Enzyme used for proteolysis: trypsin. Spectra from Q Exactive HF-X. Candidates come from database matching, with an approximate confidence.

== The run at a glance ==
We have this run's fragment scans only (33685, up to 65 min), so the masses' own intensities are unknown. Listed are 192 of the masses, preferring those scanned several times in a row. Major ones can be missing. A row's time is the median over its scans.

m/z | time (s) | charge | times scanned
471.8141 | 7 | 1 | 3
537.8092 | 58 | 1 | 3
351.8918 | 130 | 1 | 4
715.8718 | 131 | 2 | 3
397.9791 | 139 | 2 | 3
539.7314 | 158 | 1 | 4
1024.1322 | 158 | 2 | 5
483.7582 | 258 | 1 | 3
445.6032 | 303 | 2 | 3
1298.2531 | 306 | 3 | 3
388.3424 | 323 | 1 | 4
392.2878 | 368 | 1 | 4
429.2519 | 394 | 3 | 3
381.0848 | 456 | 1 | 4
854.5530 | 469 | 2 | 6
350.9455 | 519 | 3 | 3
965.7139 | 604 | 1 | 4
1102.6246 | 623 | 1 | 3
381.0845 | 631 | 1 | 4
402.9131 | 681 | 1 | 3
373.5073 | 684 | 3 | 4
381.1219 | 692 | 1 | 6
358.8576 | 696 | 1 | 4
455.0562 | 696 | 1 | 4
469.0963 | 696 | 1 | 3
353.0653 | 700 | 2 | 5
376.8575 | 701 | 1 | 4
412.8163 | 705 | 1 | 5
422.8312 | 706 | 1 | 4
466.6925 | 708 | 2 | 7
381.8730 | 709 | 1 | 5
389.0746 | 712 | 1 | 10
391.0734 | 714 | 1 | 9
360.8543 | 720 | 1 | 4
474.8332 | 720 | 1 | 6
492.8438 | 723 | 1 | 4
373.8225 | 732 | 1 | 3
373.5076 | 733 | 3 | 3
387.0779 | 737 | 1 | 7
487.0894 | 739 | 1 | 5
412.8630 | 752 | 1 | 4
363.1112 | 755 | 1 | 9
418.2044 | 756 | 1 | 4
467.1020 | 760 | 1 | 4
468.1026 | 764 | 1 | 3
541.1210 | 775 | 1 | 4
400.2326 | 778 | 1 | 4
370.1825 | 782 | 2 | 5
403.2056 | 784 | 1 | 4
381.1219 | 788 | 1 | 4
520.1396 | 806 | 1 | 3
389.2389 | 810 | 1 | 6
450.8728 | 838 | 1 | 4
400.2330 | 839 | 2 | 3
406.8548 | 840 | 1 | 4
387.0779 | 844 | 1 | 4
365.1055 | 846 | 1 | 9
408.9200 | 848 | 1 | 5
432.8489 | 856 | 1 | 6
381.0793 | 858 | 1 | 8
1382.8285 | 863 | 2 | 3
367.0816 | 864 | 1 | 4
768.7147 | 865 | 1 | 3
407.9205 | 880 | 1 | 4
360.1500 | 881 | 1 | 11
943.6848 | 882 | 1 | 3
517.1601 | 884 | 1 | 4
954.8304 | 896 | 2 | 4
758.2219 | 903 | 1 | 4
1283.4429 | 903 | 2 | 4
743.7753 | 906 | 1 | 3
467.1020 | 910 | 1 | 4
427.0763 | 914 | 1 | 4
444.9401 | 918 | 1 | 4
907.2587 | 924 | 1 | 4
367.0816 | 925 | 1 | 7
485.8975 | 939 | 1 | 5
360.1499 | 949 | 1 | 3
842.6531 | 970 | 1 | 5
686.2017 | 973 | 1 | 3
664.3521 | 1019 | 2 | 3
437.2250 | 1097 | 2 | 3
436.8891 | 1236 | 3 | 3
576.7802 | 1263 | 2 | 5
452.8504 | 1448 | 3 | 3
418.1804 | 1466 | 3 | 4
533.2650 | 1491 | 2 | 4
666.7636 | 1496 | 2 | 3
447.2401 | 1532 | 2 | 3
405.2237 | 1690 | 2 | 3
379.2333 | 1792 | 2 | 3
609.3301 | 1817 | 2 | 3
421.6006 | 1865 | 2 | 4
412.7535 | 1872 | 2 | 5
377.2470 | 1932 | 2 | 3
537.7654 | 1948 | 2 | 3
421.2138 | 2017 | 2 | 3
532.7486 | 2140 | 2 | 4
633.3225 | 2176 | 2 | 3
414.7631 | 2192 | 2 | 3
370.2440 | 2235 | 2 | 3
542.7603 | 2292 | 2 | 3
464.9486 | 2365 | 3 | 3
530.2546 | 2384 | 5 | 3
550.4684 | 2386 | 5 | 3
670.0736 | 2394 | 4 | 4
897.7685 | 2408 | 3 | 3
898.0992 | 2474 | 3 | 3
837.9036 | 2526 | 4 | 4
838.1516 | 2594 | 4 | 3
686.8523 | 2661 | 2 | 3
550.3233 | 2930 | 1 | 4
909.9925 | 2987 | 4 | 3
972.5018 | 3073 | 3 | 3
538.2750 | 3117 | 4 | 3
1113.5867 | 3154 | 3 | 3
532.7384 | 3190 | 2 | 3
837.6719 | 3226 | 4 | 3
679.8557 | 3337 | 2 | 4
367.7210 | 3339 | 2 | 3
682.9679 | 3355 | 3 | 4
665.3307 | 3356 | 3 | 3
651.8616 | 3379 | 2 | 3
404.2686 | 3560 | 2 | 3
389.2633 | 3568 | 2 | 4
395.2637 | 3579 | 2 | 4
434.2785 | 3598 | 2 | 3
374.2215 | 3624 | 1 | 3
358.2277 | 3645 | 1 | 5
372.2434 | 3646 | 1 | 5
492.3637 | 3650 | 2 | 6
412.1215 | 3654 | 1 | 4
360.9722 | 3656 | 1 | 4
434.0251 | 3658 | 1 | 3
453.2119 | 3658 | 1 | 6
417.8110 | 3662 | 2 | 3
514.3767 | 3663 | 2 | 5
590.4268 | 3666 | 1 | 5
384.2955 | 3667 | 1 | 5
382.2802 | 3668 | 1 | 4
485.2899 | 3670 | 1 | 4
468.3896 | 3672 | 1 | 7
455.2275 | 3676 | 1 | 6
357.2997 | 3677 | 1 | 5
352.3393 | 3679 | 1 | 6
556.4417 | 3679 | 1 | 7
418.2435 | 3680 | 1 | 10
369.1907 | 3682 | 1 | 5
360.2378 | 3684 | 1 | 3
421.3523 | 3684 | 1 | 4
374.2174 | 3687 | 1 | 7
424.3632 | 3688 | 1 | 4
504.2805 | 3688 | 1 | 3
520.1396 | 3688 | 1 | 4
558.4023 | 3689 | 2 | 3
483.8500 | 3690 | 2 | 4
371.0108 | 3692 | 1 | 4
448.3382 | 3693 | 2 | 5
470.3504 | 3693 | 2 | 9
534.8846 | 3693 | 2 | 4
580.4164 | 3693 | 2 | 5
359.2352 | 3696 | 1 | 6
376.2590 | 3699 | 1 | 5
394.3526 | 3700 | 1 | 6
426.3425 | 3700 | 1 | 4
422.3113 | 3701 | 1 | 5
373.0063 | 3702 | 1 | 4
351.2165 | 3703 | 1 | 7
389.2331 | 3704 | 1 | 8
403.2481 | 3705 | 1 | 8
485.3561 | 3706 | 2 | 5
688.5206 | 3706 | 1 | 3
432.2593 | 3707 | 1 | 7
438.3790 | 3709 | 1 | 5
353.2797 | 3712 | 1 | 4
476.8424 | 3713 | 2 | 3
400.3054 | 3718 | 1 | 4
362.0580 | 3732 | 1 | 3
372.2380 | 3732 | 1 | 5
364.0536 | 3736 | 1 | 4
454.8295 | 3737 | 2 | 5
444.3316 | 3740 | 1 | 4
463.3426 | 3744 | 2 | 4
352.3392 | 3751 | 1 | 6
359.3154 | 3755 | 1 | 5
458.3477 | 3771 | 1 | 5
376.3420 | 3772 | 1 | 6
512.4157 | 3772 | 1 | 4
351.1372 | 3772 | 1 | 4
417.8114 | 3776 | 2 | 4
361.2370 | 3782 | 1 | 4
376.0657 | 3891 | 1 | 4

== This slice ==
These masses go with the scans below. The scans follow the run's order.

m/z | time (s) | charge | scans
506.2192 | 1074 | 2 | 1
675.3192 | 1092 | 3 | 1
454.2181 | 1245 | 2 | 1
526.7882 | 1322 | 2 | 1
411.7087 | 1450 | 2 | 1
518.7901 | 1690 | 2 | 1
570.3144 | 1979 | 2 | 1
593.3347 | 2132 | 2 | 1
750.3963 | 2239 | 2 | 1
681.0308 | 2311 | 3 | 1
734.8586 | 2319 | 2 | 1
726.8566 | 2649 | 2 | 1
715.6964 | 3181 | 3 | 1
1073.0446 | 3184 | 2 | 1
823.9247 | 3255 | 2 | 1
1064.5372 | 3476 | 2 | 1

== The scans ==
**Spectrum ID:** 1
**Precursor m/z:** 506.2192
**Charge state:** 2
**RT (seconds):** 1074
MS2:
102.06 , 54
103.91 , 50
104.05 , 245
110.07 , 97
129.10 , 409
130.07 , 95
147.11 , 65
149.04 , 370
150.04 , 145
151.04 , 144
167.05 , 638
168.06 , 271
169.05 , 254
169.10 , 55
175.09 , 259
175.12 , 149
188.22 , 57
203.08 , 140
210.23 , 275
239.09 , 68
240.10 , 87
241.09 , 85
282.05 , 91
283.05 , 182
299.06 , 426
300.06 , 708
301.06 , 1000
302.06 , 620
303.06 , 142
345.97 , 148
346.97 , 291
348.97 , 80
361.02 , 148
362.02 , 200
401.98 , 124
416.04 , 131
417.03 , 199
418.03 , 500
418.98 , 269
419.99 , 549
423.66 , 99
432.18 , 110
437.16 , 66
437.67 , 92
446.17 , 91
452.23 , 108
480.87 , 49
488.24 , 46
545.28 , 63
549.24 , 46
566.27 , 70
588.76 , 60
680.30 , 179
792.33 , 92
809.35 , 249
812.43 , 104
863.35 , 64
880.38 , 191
Shortlist: {"MAENNGGYR": "secure, 99%"}
Explained peaks: 175.12 [y1+], 452.23 [y4+], 566.27 [y5+], 680.30 [y6+], 809.35 [y7+], 880.38 [y8+], 203.08 [b2+], 446.17 [b4+], 549.24 [y5-NH3+], 792.33 [y7-NH3+], 863.35 [y8-NH3+], 175.09 [a2+], 102.06 [E immonium], 104.05 [M immonium]

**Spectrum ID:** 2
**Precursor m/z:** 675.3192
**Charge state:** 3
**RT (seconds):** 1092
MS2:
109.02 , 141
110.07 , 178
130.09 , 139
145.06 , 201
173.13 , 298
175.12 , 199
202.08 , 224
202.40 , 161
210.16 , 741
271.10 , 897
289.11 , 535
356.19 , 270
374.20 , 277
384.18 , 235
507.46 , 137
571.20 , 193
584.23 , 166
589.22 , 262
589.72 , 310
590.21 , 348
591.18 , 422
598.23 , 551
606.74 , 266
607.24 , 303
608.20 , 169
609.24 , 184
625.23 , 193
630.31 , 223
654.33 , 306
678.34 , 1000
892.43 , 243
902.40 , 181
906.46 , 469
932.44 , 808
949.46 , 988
Shortlist: unknown

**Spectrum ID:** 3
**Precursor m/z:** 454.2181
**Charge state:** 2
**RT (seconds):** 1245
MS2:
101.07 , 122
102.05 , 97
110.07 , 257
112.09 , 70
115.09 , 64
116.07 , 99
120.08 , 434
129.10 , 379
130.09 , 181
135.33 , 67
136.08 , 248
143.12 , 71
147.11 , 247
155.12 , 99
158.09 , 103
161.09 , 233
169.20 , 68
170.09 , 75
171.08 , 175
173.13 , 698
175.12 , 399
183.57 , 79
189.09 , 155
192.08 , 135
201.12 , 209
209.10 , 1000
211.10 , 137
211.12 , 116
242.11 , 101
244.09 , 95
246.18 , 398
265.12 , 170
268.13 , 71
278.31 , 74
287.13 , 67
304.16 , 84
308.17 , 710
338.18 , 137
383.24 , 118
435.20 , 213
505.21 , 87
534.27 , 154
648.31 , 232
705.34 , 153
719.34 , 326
Shortlist: {"TSANVMER": "secure, 99%"}
Explained peaks: 175.12 [y1+], 304.16 [y2+], 435.20 [y3+], 534.27 [y4+], 648.31 [y5+], 719.34 [y6+], 189.09 [b2+], 158.09 [y1-NH3+], 287.13 [y2-NH3+], 171.08 [b2-H2O+], 242.11 [b3-H2O+], 161.09 [a2+], 102.05 [E immonium], 112.09 [R-NH3 immonium]

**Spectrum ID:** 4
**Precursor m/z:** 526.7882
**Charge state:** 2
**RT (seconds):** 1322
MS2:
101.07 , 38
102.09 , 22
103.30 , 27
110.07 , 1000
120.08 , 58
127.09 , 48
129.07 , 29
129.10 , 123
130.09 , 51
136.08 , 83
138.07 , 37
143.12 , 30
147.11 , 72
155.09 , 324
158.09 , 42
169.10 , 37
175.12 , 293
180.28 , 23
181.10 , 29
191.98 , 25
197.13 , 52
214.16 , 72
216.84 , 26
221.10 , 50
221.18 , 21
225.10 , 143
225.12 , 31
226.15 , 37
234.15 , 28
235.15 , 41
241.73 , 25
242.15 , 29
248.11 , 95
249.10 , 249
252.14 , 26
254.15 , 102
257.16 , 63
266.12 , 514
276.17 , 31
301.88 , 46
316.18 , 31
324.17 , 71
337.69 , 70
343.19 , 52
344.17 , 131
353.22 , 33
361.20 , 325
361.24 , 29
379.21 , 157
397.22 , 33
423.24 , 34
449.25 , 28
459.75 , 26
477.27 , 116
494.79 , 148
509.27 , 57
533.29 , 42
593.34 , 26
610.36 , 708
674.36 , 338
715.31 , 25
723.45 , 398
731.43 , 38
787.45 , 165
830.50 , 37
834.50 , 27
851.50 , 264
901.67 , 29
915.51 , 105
Shortlist: {"HQIPAM[Oxidation]LAR": "probable, 90%"}
Explained peaks: 175.12 [y1+], 674.36 [y6+], 337.69 [y6++], 787.45 [y7+], 915.51 [y8+], 266.12 [b2+], 379.21 [b3+], 158.09 [y1-NH3+], 610.36 [y6-CH4SO+], 723.45 [y7-CH4SO+], 851.50 [y8-CH4SO+], 248.11 [b2-H2O+], 249.10 [b2-NH3+], 361.20 [b3-H2O+], 494.79 [precursor-CH4SO++], 169.10 [internal-PA], 214.16 [internal-QI-CO], 242.15 [internal-QI], 101.07 [Q immonium], 110.07 [H immonium]

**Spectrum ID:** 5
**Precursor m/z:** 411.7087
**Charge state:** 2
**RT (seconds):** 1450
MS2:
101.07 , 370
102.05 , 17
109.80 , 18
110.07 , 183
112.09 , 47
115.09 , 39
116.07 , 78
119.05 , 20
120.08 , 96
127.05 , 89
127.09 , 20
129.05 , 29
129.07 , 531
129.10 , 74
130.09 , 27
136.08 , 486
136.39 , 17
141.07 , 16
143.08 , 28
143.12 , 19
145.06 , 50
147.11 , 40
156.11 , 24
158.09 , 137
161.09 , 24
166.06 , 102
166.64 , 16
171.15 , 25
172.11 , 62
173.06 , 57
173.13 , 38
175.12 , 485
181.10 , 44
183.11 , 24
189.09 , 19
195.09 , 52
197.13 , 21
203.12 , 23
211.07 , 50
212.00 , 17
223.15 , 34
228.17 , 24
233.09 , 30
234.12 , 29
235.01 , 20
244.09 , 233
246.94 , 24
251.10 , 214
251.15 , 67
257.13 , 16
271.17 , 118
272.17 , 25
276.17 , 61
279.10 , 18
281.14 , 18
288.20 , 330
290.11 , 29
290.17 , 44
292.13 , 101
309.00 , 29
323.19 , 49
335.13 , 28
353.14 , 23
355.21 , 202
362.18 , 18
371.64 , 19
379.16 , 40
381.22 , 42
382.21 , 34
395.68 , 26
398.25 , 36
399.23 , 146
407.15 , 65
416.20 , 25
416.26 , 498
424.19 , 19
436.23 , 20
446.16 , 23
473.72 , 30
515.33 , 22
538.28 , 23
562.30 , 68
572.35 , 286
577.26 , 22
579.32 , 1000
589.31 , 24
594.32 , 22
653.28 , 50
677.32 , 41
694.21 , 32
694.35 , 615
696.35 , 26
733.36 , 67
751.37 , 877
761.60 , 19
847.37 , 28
Shortlist: {"AGDYQLR": "secure, 99%"}
Explained peaks: 175.12 [y1+], 288.20 [y2+], 416.26 [y3+], 579.32 [y4+], 290.17 [y4++], 694.35 [y5+], 751.37 [y6+], 129.07 [b2+], 244.09 [b3+], 407.15 [b4+], 158.09 [y1-NH3+], 271.17 [y2-NH3+], 398.25 [y3-H2O+], 399.23 [y3-NH3+], 562.30 [y4-NH3+], 677.32 [y5-NH3+], 733.36 [y6-H2O+], 101.07 [a2+], 379.16 [a4+], 145.06 [internal-GD-CO], 173.06 [internal-GD], 251.10 [internal-DY-CO], 279.10 [internal-DY], 292.13 [internal-YQ], 112.09 [R-NH3 immonium], 136.08 [Y immonium]

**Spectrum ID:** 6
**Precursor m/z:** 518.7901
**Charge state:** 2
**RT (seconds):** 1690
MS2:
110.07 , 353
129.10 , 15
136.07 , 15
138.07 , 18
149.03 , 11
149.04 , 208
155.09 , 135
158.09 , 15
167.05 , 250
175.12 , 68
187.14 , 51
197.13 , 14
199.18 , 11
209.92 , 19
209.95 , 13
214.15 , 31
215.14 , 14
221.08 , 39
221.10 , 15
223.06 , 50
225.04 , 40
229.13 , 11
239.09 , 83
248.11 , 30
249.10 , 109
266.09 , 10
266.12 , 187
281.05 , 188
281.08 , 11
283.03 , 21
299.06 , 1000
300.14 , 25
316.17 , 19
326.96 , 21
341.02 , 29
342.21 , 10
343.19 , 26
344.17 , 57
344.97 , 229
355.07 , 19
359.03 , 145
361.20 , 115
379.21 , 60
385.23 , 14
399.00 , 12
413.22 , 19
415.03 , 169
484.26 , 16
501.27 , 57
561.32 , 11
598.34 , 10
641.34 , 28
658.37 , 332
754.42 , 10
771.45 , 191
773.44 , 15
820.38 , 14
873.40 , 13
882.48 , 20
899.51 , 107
Against scan 4, the neutral mass is about 16.00 Da lighter. Recurring here: that scan's b2+, b3+ and y1+. Shifted by that mass: that scan's y6+ to 658.37, y7+ to 771.45, y8+ to 899.51.
Shortlist: {"HQIPAMLAR": "secure, 99%"}
Explained peaks: 175.12 [y1+], 561.32 [y5+], 658.37 [y6+], 771.45 [y7+], 899.51 [y8+], 266.12 [b2+], 379.21 [b3+], 158.09 [y1-NH3+], 229.13 [y2-NH3+], 342.21 [y3-NH3+], 641.34 [y6-NH3+], 882.48 [y8-NH3+], 248.11 [b2-H2O+], 249.10 [b2-NH3+], 361.20 [b3-H2O+], 300.14 [internal-PAM], 413.22 [internal-IPAM], 484.26 [internal-PAMLA], 110.07 [H immonium]

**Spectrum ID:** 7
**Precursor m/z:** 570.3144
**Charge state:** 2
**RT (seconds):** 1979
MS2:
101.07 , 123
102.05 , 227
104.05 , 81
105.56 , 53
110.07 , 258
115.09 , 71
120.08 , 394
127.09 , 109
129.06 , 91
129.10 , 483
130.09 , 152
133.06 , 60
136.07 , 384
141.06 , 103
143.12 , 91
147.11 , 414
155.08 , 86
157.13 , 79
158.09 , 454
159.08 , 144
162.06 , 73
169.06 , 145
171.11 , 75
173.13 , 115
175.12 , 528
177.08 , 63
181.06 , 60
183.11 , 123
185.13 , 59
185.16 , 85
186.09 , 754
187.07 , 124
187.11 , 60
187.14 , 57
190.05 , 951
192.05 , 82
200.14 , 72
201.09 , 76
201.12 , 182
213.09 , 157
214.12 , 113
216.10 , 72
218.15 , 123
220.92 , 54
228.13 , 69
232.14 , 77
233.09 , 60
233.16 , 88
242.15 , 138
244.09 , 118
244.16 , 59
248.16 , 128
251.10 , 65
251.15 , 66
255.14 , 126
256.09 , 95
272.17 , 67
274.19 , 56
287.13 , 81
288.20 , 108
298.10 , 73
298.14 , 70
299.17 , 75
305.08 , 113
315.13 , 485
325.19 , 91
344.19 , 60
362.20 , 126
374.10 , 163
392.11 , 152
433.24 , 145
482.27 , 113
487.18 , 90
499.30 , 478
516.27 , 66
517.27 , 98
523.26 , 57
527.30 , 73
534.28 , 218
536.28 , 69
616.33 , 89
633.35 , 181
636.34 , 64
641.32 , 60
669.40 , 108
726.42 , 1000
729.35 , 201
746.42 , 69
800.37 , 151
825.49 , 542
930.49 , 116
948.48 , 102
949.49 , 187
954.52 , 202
Shortlist: {"NAEVGGIPINR": "secure, 98%"}
Explained peaks: 175.12 [y1+], 499.30 [y4+], 669.40 [y6+], 726.42 [y7+], 825.49 [y8+], 186.09 [b2+], 315.13 [b3+], 641.32 [b7+], 482.27 [y4-NH3+], 169.06 [b2-NH3+], 298.10 [b3-NH3+], 158.09 [a2+], 287.13 [a3+], 214.12 [internal-VGG], 228.13 [internal-GGI], 325.19 [internal-PIN], 102.05 [E immonium]

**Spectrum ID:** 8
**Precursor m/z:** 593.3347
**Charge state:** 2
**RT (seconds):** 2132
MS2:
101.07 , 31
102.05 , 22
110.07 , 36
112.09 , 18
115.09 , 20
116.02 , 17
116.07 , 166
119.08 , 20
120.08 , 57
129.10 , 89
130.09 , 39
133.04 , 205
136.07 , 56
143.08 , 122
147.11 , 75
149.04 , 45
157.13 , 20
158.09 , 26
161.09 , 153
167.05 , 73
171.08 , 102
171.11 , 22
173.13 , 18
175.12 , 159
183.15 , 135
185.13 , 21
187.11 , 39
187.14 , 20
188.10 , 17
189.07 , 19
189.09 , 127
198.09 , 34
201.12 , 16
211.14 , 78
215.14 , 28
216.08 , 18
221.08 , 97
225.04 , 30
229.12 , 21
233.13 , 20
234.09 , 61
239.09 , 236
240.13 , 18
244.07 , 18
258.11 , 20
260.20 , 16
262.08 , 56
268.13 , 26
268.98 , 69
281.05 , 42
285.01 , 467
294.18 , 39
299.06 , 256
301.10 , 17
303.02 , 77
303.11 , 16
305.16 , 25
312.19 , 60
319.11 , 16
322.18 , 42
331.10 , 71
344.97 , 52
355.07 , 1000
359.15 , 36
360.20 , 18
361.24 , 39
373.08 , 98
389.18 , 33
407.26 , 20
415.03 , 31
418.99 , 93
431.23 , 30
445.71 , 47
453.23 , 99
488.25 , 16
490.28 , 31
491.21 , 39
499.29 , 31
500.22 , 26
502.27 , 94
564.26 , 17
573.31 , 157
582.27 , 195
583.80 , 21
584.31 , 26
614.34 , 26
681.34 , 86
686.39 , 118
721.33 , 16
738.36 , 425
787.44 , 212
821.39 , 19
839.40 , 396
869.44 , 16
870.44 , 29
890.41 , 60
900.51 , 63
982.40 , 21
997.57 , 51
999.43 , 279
Shortlist: {"STPLTLAAAANR": "secure, 99%"}
Explained peaks: 175.12 [y1+], 360.20 [y3+], 431.23 [y4+], 502.27 [y5+], 573.31 [y6+], 686.39 [y7+], 787.44 [y8+], 900.51 [y9+], 997.57 [y10+], 499.29 [y10++], 189.09 [b2+], 158.09 [y1-NH3+], 490.28 [y10-H2O++], 171.08 [b2-H2O+], 268.13 [b3-H2O+], 161.09 [a2+], 112.09 [R-NH3 immonium]
Apparently also in the isolation window: STC[Carbamidomethyl]TGVEMFR, charge 2, m/z 594.26; its peaks: 322.18 [y2+], 453.23 [y3+], 582.27 [y4+], 681.34 [y5+], 738.36 [y6+], 839.40 [y7+], 999.43 [y8+]

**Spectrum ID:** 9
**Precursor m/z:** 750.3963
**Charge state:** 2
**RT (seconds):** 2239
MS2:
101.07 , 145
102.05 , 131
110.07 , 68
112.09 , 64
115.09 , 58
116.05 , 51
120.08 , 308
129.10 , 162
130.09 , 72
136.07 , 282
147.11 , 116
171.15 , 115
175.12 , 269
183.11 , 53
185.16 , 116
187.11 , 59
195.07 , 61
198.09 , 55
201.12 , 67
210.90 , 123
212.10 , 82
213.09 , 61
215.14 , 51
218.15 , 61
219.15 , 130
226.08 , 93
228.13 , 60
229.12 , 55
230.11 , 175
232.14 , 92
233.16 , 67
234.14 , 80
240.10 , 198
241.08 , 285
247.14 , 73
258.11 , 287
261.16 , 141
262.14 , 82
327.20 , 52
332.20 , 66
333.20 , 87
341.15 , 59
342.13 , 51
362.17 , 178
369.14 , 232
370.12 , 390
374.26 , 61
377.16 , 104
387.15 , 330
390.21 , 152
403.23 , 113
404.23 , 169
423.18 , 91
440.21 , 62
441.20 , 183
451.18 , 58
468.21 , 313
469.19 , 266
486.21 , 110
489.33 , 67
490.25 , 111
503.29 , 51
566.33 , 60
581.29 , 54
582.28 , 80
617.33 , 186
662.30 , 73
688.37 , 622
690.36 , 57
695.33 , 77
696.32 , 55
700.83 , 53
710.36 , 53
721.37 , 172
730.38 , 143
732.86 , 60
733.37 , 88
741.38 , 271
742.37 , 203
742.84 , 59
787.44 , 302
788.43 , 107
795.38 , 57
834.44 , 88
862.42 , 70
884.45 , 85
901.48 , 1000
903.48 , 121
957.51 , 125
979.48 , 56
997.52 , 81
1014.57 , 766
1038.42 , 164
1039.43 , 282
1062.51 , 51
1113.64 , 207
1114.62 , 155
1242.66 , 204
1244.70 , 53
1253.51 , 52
Shortlist: {"QEEVINVANIQSR": "secure, 99%"}
Explained peaks: 175.12 [y1+], 390.21 [y3+], 503.29 [y4+], 617.33 [y5+], 688.37 [y6+], 787.44 [y7+], 901.48 [y8+], 1014.57 [y9+], 1113.64 [y10+], 1242.66 [y11+], 258.11 [b2+], 387.15 [b3+], 486.21 [b4+], 884.45 [y8-NH3+], 240.10 [b2-H2O+], 241.08 [b2-NH3+], 369.14 [b3-H2O+], 370.12 [b3-NH3+], 468.21 [b4-H2O+], 469.19 [b4-NH3+], 581.29 [b5-H2O+], 582.28 [b5-NH3+], 695.33 [b6-H2O+], 696.32 [b6-NH3+], 795.38 [b7-NH3+], 979.48 [b9-H2O+], 101.07 [a1+], 230.11 [a2+], 741.38 [precursor-H2O++], 201.12 [internal-EV-CO], 228.13 [internal-IN], 229.12 [internal-EV], 102.05 [E immonium], 112.09 [R-NH3 immonium]

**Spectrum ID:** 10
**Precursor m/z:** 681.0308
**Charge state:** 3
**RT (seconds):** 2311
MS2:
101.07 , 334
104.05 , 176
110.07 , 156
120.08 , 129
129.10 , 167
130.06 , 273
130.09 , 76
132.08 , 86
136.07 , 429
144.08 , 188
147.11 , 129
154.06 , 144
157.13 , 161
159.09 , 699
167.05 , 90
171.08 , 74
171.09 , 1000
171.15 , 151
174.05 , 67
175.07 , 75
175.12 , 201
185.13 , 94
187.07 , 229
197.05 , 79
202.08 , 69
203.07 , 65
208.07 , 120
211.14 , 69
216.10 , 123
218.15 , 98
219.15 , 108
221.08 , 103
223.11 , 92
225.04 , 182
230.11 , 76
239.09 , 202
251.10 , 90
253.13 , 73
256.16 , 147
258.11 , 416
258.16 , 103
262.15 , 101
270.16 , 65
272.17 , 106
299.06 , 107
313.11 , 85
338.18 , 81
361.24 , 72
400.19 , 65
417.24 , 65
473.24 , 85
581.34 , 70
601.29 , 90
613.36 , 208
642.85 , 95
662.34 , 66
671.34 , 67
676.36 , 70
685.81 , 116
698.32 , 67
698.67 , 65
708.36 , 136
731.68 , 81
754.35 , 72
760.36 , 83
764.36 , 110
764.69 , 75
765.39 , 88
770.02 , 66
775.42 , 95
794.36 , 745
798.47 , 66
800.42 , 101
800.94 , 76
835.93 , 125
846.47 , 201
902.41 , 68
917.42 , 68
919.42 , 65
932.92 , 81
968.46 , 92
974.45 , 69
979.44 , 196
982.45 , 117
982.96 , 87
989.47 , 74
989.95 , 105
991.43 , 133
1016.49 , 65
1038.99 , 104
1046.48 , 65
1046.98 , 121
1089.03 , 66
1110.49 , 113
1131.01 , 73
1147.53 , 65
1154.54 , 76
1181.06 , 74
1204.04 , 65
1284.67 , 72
Shortlist: {"ADAIAAIMTQEQGKPVAQAK": "secure, 99%"}
Explained peaks: 147.11 [y1+], 218.15 [y2+], 417.24 [y4+], 613.36 [y6+], 798.47 [y8+], 1284.67 [y12+], 642.85 [y12++], 708.36 [y13++], 800.42 [y15++], 835.93 [y16++], 187.07 [b2+], 258.11 [b3+], 129.10 [y1-H2O+], 130.09 [y1-NH3+], 230.11 [a3+], 101.07 [Q immonium], 104.05 [M immonium]

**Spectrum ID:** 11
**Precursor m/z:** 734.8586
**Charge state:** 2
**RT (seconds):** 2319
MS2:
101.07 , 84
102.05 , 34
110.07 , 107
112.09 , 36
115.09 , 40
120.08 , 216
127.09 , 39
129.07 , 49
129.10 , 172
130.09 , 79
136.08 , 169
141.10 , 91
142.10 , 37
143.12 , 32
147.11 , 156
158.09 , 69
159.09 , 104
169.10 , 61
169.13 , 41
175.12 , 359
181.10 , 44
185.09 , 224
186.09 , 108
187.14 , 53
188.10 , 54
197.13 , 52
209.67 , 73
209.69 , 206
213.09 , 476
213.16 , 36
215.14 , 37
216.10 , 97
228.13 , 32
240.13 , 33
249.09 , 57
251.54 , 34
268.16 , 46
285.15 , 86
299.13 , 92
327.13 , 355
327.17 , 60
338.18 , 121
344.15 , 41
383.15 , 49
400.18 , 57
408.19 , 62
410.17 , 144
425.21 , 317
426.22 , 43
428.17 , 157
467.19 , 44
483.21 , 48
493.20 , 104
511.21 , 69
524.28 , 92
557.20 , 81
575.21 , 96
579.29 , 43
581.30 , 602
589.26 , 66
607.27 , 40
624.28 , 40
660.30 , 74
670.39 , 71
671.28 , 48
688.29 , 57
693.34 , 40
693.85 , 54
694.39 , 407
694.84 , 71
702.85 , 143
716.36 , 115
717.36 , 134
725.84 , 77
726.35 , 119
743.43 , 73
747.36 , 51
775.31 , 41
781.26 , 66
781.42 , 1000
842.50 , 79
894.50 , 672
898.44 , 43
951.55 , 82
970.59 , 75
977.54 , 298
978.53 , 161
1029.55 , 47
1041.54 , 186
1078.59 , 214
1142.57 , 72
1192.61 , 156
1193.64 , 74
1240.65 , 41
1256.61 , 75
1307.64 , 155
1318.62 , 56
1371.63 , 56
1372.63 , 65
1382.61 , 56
Shortlist: {"PDNTM[Oxidation]LSLGVSYR": "secure, 99%"}
Explained peaks: 175.12 [y1+], 338.18 [y2+], 425.21 [y3+], 524.28 [y4+], 581.30 [y5+], 694.39 [y6+], 781.42 [y7+], 894.50 [y8+], 1041.54 [y9+], 1142.57 [y10+], 1256.61 [y11+], 1371.63 [y12+], 213.09 [b2+], 327.13 [b3+], 428.17 [b4+], 575.21 [b5+], 688.29 [b6+], 158.09 [y1-NH3+], 408.19 [y3-NH3+], 977.54 [y9-CH4SO+], 410.17 [b4-H2O+], 511.21 [b5-CH4SO+], 557.20 [b5-H2O+], 671.28 [b6-NH3+], 185.09 [a2+], 299.13 [a3+], 400.18 [a4+], 660.30 [a6+], 702.85 [precursor-CH4SO++], 725.84 [precursor-H2O++], 726.35 [precursor-NH3++], 188.10 [internal-NT-CO], 216.10 [internal-NT], 249.09 [internal-TM[Oxidation]], 112.09 [R-NH3 immonium], 136.08 [Y immonium], 1372.63 [y12+ isotope]

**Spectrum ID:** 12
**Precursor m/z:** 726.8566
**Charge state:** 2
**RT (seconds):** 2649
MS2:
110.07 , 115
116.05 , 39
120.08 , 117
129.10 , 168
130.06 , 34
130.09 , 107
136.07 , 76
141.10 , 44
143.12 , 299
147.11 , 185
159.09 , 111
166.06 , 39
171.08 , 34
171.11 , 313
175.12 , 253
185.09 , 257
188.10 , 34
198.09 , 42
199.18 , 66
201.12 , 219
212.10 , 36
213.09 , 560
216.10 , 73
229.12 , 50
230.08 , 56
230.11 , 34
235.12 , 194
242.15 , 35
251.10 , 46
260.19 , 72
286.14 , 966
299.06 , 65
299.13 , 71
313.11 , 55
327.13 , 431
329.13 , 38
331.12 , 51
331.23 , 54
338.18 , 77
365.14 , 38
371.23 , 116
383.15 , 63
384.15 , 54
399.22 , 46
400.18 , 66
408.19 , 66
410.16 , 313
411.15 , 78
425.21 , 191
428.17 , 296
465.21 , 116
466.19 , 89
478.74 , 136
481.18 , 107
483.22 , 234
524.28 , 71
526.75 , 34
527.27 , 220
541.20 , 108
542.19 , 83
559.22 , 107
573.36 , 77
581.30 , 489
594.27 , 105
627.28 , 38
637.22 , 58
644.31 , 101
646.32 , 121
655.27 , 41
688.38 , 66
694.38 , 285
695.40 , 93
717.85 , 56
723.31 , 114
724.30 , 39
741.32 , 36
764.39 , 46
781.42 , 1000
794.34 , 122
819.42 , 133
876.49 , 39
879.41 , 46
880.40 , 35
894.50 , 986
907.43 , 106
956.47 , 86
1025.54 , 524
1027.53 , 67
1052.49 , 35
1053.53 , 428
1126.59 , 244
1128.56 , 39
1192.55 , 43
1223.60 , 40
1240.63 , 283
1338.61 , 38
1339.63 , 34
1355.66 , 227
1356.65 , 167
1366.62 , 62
Relative to scan 11, the neutral mass is about 16.00 Da lighter. Shared peaks include scan 11's y1+, y2+, y3+, y4+, y5+, y6+, y7+ and y8+. Moved by the same mass: scan 11's y9+ to 1025.54, y10+ to 1126.59, y11+ to 1240.63.
Shortlist: {"PDNTMLSLGVSYR": "probable, 90%"}
Explained peaks: 175.12 [y1+], 338.18 [y2+], 425.21 [y3+], 524.28 [y4+], 581.30 [y5+], 694.38 [y6+], 781.42 [y7+], 894.50 [y8+], 1025.54 [y9+], 1126.59 [y10+], 1240.63 [y11+], 1355.66 [y12+], 213.09 [b2+], 327.13 [b3+], 428.17 [b4+], 559.22 [b5+], 408.19 [y3-NH3+], 764.39 [y7-NH3+], 876.49 [y8-H2O+], 1223.60 [y11-NH3+], 410.16 [b4-H2O+], 541.20 [b5-H2O+], 542.19 [b5-NH3+], 655.27 [b6-NH3+], 741.32 [b7-H2O+], 185.09 [a2+], 299.13 [a3+], 400.18 [a4+], 717.85 [precursor-H2O++], 143.12 [internal-LG-CO], 171.11 [internal-LG], 188.10 [internal-NT-CO], 198.09 [internal-NT-H2O], 201.12 [internal-LS], 216.10 [internal-NT], 230.08 [internal-DN], 251.10 [internal-SY], 313.11 [internal-DNT-H2O], 331.12 [internal-DNT], 371.23 [internal-LSLG], 136.07 [Y immonium]

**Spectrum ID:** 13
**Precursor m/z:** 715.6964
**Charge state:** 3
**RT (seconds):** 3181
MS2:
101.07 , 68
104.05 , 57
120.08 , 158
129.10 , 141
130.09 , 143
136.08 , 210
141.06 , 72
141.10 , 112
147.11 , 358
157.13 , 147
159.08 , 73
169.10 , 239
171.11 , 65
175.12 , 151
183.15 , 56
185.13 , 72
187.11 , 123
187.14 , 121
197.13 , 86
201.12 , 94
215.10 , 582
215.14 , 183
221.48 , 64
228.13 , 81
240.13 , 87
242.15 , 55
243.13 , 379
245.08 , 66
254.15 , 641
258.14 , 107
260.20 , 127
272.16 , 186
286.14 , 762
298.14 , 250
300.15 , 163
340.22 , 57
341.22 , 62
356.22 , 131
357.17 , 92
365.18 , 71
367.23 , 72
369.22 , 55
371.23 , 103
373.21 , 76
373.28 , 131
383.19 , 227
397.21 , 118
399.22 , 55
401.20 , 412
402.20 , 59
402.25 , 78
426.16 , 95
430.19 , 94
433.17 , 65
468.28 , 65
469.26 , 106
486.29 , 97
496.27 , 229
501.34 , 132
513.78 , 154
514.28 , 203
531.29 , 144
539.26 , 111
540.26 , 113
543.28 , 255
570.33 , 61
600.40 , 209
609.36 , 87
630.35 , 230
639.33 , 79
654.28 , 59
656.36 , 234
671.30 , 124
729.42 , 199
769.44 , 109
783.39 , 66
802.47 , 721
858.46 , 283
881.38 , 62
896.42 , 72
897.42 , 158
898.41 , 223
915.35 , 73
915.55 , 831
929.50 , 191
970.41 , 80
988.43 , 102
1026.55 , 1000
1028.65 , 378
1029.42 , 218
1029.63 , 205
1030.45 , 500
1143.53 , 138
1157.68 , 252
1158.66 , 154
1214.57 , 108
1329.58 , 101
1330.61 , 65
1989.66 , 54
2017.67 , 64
Shortlist: {"QANELDYATLPAEVVEQVR": "secure, 99%"}
Explained peaks: 175.12 [y1+], 531.29 [y4+], 630.35 [y5+], 729.42 [y6+], 858.46 [y7+], 929.50 [y8+], 1026.55 [y9+], 513.78 [y9++], 656.36 [y12++], 671.30 [b6+], 426.16 [b4-NH3+], 654.28 [b6-NH3+], 988.43 [b9-H2O+], 101.07 [a1+], 136.08 [Y immonium]

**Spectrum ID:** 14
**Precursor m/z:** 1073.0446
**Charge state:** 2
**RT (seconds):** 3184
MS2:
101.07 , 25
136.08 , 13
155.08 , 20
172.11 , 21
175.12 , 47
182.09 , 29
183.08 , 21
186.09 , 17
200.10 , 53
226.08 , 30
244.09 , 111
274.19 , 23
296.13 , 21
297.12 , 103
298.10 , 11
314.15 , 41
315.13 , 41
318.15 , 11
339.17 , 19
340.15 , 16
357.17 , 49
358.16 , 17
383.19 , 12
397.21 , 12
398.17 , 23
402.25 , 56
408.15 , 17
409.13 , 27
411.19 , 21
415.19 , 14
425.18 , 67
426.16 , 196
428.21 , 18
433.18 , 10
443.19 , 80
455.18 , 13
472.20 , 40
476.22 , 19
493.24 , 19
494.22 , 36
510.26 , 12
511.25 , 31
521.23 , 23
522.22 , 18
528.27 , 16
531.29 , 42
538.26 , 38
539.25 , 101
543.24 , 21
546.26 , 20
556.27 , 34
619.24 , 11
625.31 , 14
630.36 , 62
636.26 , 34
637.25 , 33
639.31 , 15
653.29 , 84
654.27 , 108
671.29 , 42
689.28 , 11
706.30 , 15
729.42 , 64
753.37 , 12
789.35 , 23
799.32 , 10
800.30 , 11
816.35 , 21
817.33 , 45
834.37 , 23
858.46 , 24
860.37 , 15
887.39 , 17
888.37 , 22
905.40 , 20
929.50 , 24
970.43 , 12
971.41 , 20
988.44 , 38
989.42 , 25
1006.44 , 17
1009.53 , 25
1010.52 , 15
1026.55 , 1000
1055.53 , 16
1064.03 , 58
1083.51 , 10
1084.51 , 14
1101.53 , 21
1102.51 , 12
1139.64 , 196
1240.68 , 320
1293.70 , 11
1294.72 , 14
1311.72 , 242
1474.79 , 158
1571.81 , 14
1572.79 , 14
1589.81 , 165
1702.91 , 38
The same neutral mass as scan 13, in a different charge state and at about the same time. The peaks in common include that scan's b6+, y1+, y4+, y5+, y6+, y7+, y8+ and y9+.
Shortlist: {"QANELDYATLPAEVVEQVR": "secure, 99%"}
Explained peaks: 175.12 [y1+], 274.19 [y2+], 402.25 [y3+], 531.29 [y4+], 630.36 [y5+], 729.42 [y6+], 858.46 [y7+], 929.50 [y8+], 1026.55 [y9+], 1139.64 [y10+], 1240.68 [y11+], 1311.72 [y12+], 1474.79 [y13+], 1589.81 [y14+], 1702.91 [y15+], 200.10 [b2+], 314.15 [b3+], 443.19 [b4+], 556.27 [b5+], 671.29 [b6+], 834.37 [b7+], 905.40 [b8+], 1006.44 [b9+], 1009.53 [y9-NH3+], 1293.70 [y12-H2O+], 1571.81 [y14-H2O+], 1572.79 [y14-NH3+], 182.09 [b2-H2O+], 183.08 [b2-NH3+], 296.13 [b3-H2O+], 297.12 [b3-NH3+], 425.18 [b4-H2O+], 426.16 [b4-NH3+], 538.26 [b5-H2O+], 539.25 [b5-NH3+], 653.29 [b6-H2O+], 654.27 [b6-NH3+], 816.35 [b7-H2O+], 817.33 [b7-NH3+], 887.39 [b8-H2O+], 888.37 [b8-NH3+], 988.44 [b9-H2O+], 989.42 [b9-NH3+], 1101.53 [b10-H2O+], 1102.51 [b10-NH3+], 101.07 [a1+], 172.11 [a2+], 415.19 [a4+], 528.27 [a5+], 1064.03 [precursor-H2O++], 186.09 [internal-AN], 226.08 [internal-NE-H2O], 244.09 [internal-NE], 315.13 [internal-ANE], 339.17 [internal-NEL-H2O], 340.15 [internal-ELD-H2O], 357.17 [internal-NEL], 358.16 [internal-ELD], 397.21 [internal-PAEV], 428.21 [internal-ANEL], 472.20 [internal-NELD], 136.08 [Y immonium]

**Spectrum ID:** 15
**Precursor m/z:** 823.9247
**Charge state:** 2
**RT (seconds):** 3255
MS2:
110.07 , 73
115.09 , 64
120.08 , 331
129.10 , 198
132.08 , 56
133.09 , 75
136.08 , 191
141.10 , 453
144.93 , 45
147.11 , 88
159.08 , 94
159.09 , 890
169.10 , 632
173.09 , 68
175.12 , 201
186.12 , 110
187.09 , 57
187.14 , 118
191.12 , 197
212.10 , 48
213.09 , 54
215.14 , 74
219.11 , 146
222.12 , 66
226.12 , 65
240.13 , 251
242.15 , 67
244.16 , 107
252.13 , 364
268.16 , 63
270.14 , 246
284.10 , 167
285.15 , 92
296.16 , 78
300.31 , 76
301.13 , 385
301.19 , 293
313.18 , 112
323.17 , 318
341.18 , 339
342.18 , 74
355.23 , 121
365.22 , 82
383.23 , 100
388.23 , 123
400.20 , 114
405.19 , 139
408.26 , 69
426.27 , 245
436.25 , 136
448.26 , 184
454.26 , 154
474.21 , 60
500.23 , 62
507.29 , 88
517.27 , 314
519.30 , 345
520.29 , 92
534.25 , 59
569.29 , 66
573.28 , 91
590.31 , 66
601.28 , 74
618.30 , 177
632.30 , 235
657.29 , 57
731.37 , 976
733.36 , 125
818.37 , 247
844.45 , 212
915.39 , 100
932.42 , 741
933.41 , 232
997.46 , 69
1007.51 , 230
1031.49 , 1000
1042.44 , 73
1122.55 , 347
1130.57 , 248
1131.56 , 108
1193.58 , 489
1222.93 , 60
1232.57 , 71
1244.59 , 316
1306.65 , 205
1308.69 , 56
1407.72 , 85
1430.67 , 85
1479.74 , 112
Shortlist: {"APATLADYLPDAFGPK": "secure, 99%"}
Explained peaks: 147.11 [y1+], 244.16 [y2+], 301.19 [y3+], 448.26 [y4+], 519.30 [y5+], 731.37 [y7+], 844.45 [y8+], 1007.51 [y9+], 1122.55 [y10+], 1193.58 [y11+], 1306.65 [y12+], 1407.72 [y13+], 169.10 [b2+], 240.13 [b3+], 341.18 [b4+], 454.26 [b5+], 129.10 [y1-H2O+], 222.12 [b3-H2O+], 323.17 [b4-H2O+], 436.25 [b5-H2O+], 507.29 [b6-H2O+], 141.10 [a2+], 313.18 [a4+], 426.27 [a5+], 252.13 [internal-PAT-H2O], 270.14 [internal-PAT], 383.23 [internal-PATL], 569.29 [internal-PATLAD], 120.08 [F immonium], 136.08 [Y immonium]
Apparently also in the isolation window: AFWNVVNWDEAAAR, charge 2, m/z 824.90; its peaks: 175.12 [y1+], 219.11 [b2+], 388.23 [y4+], 405.19 [b3+], 517.27 [y5+], 618.30 [b5+], 632.30 [y6+], 818.37 [y7+], 932.42 [y8+], 1031.49 [y9+], 1430.67 [y12+]

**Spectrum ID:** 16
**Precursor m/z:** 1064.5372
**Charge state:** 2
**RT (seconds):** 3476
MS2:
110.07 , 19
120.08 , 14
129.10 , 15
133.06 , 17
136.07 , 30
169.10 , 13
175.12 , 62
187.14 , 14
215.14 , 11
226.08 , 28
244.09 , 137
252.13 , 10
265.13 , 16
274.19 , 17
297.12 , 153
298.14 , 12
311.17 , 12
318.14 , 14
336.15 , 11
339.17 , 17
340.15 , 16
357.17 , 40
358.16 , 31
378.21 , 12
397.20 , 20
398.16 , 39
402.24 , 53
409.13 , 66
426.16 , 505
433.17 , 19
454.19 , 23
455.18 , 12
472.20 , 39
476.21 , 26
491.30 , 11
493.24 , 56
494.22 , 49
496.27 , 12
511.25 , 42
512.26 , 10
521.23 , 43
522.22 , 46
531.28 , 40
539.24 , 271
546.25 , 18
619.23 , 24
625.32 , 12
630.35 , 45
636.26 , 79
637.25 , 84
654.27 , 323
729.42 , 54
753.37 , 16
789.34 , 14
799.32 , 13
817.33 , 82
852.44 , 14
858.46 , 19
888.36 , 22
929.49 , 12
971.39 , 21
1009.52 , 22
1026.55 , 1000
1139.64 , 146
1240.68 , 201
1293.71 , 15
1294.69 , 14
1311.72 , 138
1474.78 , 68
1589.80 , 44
Relative to scan 13, this peptide measures about 17.01 Da lighter. Shared peaks include scan 13's y1+, y4+, y5+, y6+, y7+, y8+ and y9+.
Shortlist: {"[Gln->pyro-Glu]-QANELDYATLPAEVVEQVR": "probable, 90%"}
Explained peaks: 175.12 [y1+], 274.19 [y2+], 402.24 [y3+], 531.28 [y4+], 630.35 [y5+], 729.42 [y6+], 858.46 [y7+], 929.49 [y8+], 1026.55 [y9+], 1139.64 [y10+], 1240.68 [y11+], 1311.72 [y12+], 1474.78 [y13+], 1589.80 [y14+], 297.12 [b3+], 426.16 [b4+], 539.24 [b5+], 654.27 [b6+], 817.33 [b7+], 888.36 [b8+], 1009.52 [y9-NH3+], 1293.71 [y12-H2O+], 1294.69 [y12-NH3+], 409.13 [b4-NH3+], 521.23 [b5-H2O+], 522.22 [b5-NH3+], 636.26 [b6-H2O+], 637.25 [b6-NH3+], 799.32 [b7-H2O+], 398.16 [a4+], 511.25 [a5+], 789.34 [a7+], 169.10 [internal-PA], 187.14 [internal-TL-CO], 215.14 [internal-TL], 226.08 [internal-NE-H2O], 244.09 [internal-NE], 298.14 [internal-PAE], 318.14 [internal-YAT-H2O], 336.15 [internal-YAT], 339.17 [internal-NEL-H2O], 340.15 [internal-ELD-H2O], 357.17 [internal-NEL], 358.16 [internal-ELD], 397.20 [internal-PAEV], 472.20 [internal-NELD], 496.27 [internal-PAEVV], 625.32 [internal-PAEVVE], 136.07 [Y immonium]

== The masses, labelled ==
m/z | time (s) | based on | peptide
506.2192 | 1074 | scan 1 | MAENNGGYR
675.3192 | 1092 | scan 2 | unknown
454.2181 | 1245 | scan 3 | TSANVMER
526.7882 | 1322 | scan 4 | HQIPAM[Oxidation]LAR
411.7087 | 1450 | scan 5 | AGDYQLR
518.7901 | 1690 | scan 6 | HQIPAMLAR
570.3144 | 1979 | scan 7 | NAEVGGIPINR
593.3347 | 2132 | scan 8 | STPLTLAAAANR
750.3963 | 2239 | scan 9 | QEEVINVANIQSR
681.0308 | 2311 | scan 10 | ADAIAAIMTQEQGKPVAQAK
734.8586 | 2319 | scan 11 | PDNTM[Oxidation]LSLGVSYR
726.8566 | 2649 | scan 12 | PDNTMLSLGVSYR
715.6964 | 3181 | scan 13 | QANELDYATLPAEVVEQVR
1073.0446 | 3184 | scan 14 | QANELDYATLPAEVVEQVR
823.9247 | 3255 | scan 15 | APATLADYLPDAFGPK
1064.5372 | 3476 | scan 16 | [Gln->pyro-Glu]-QANELDYATLPAEVVEQVR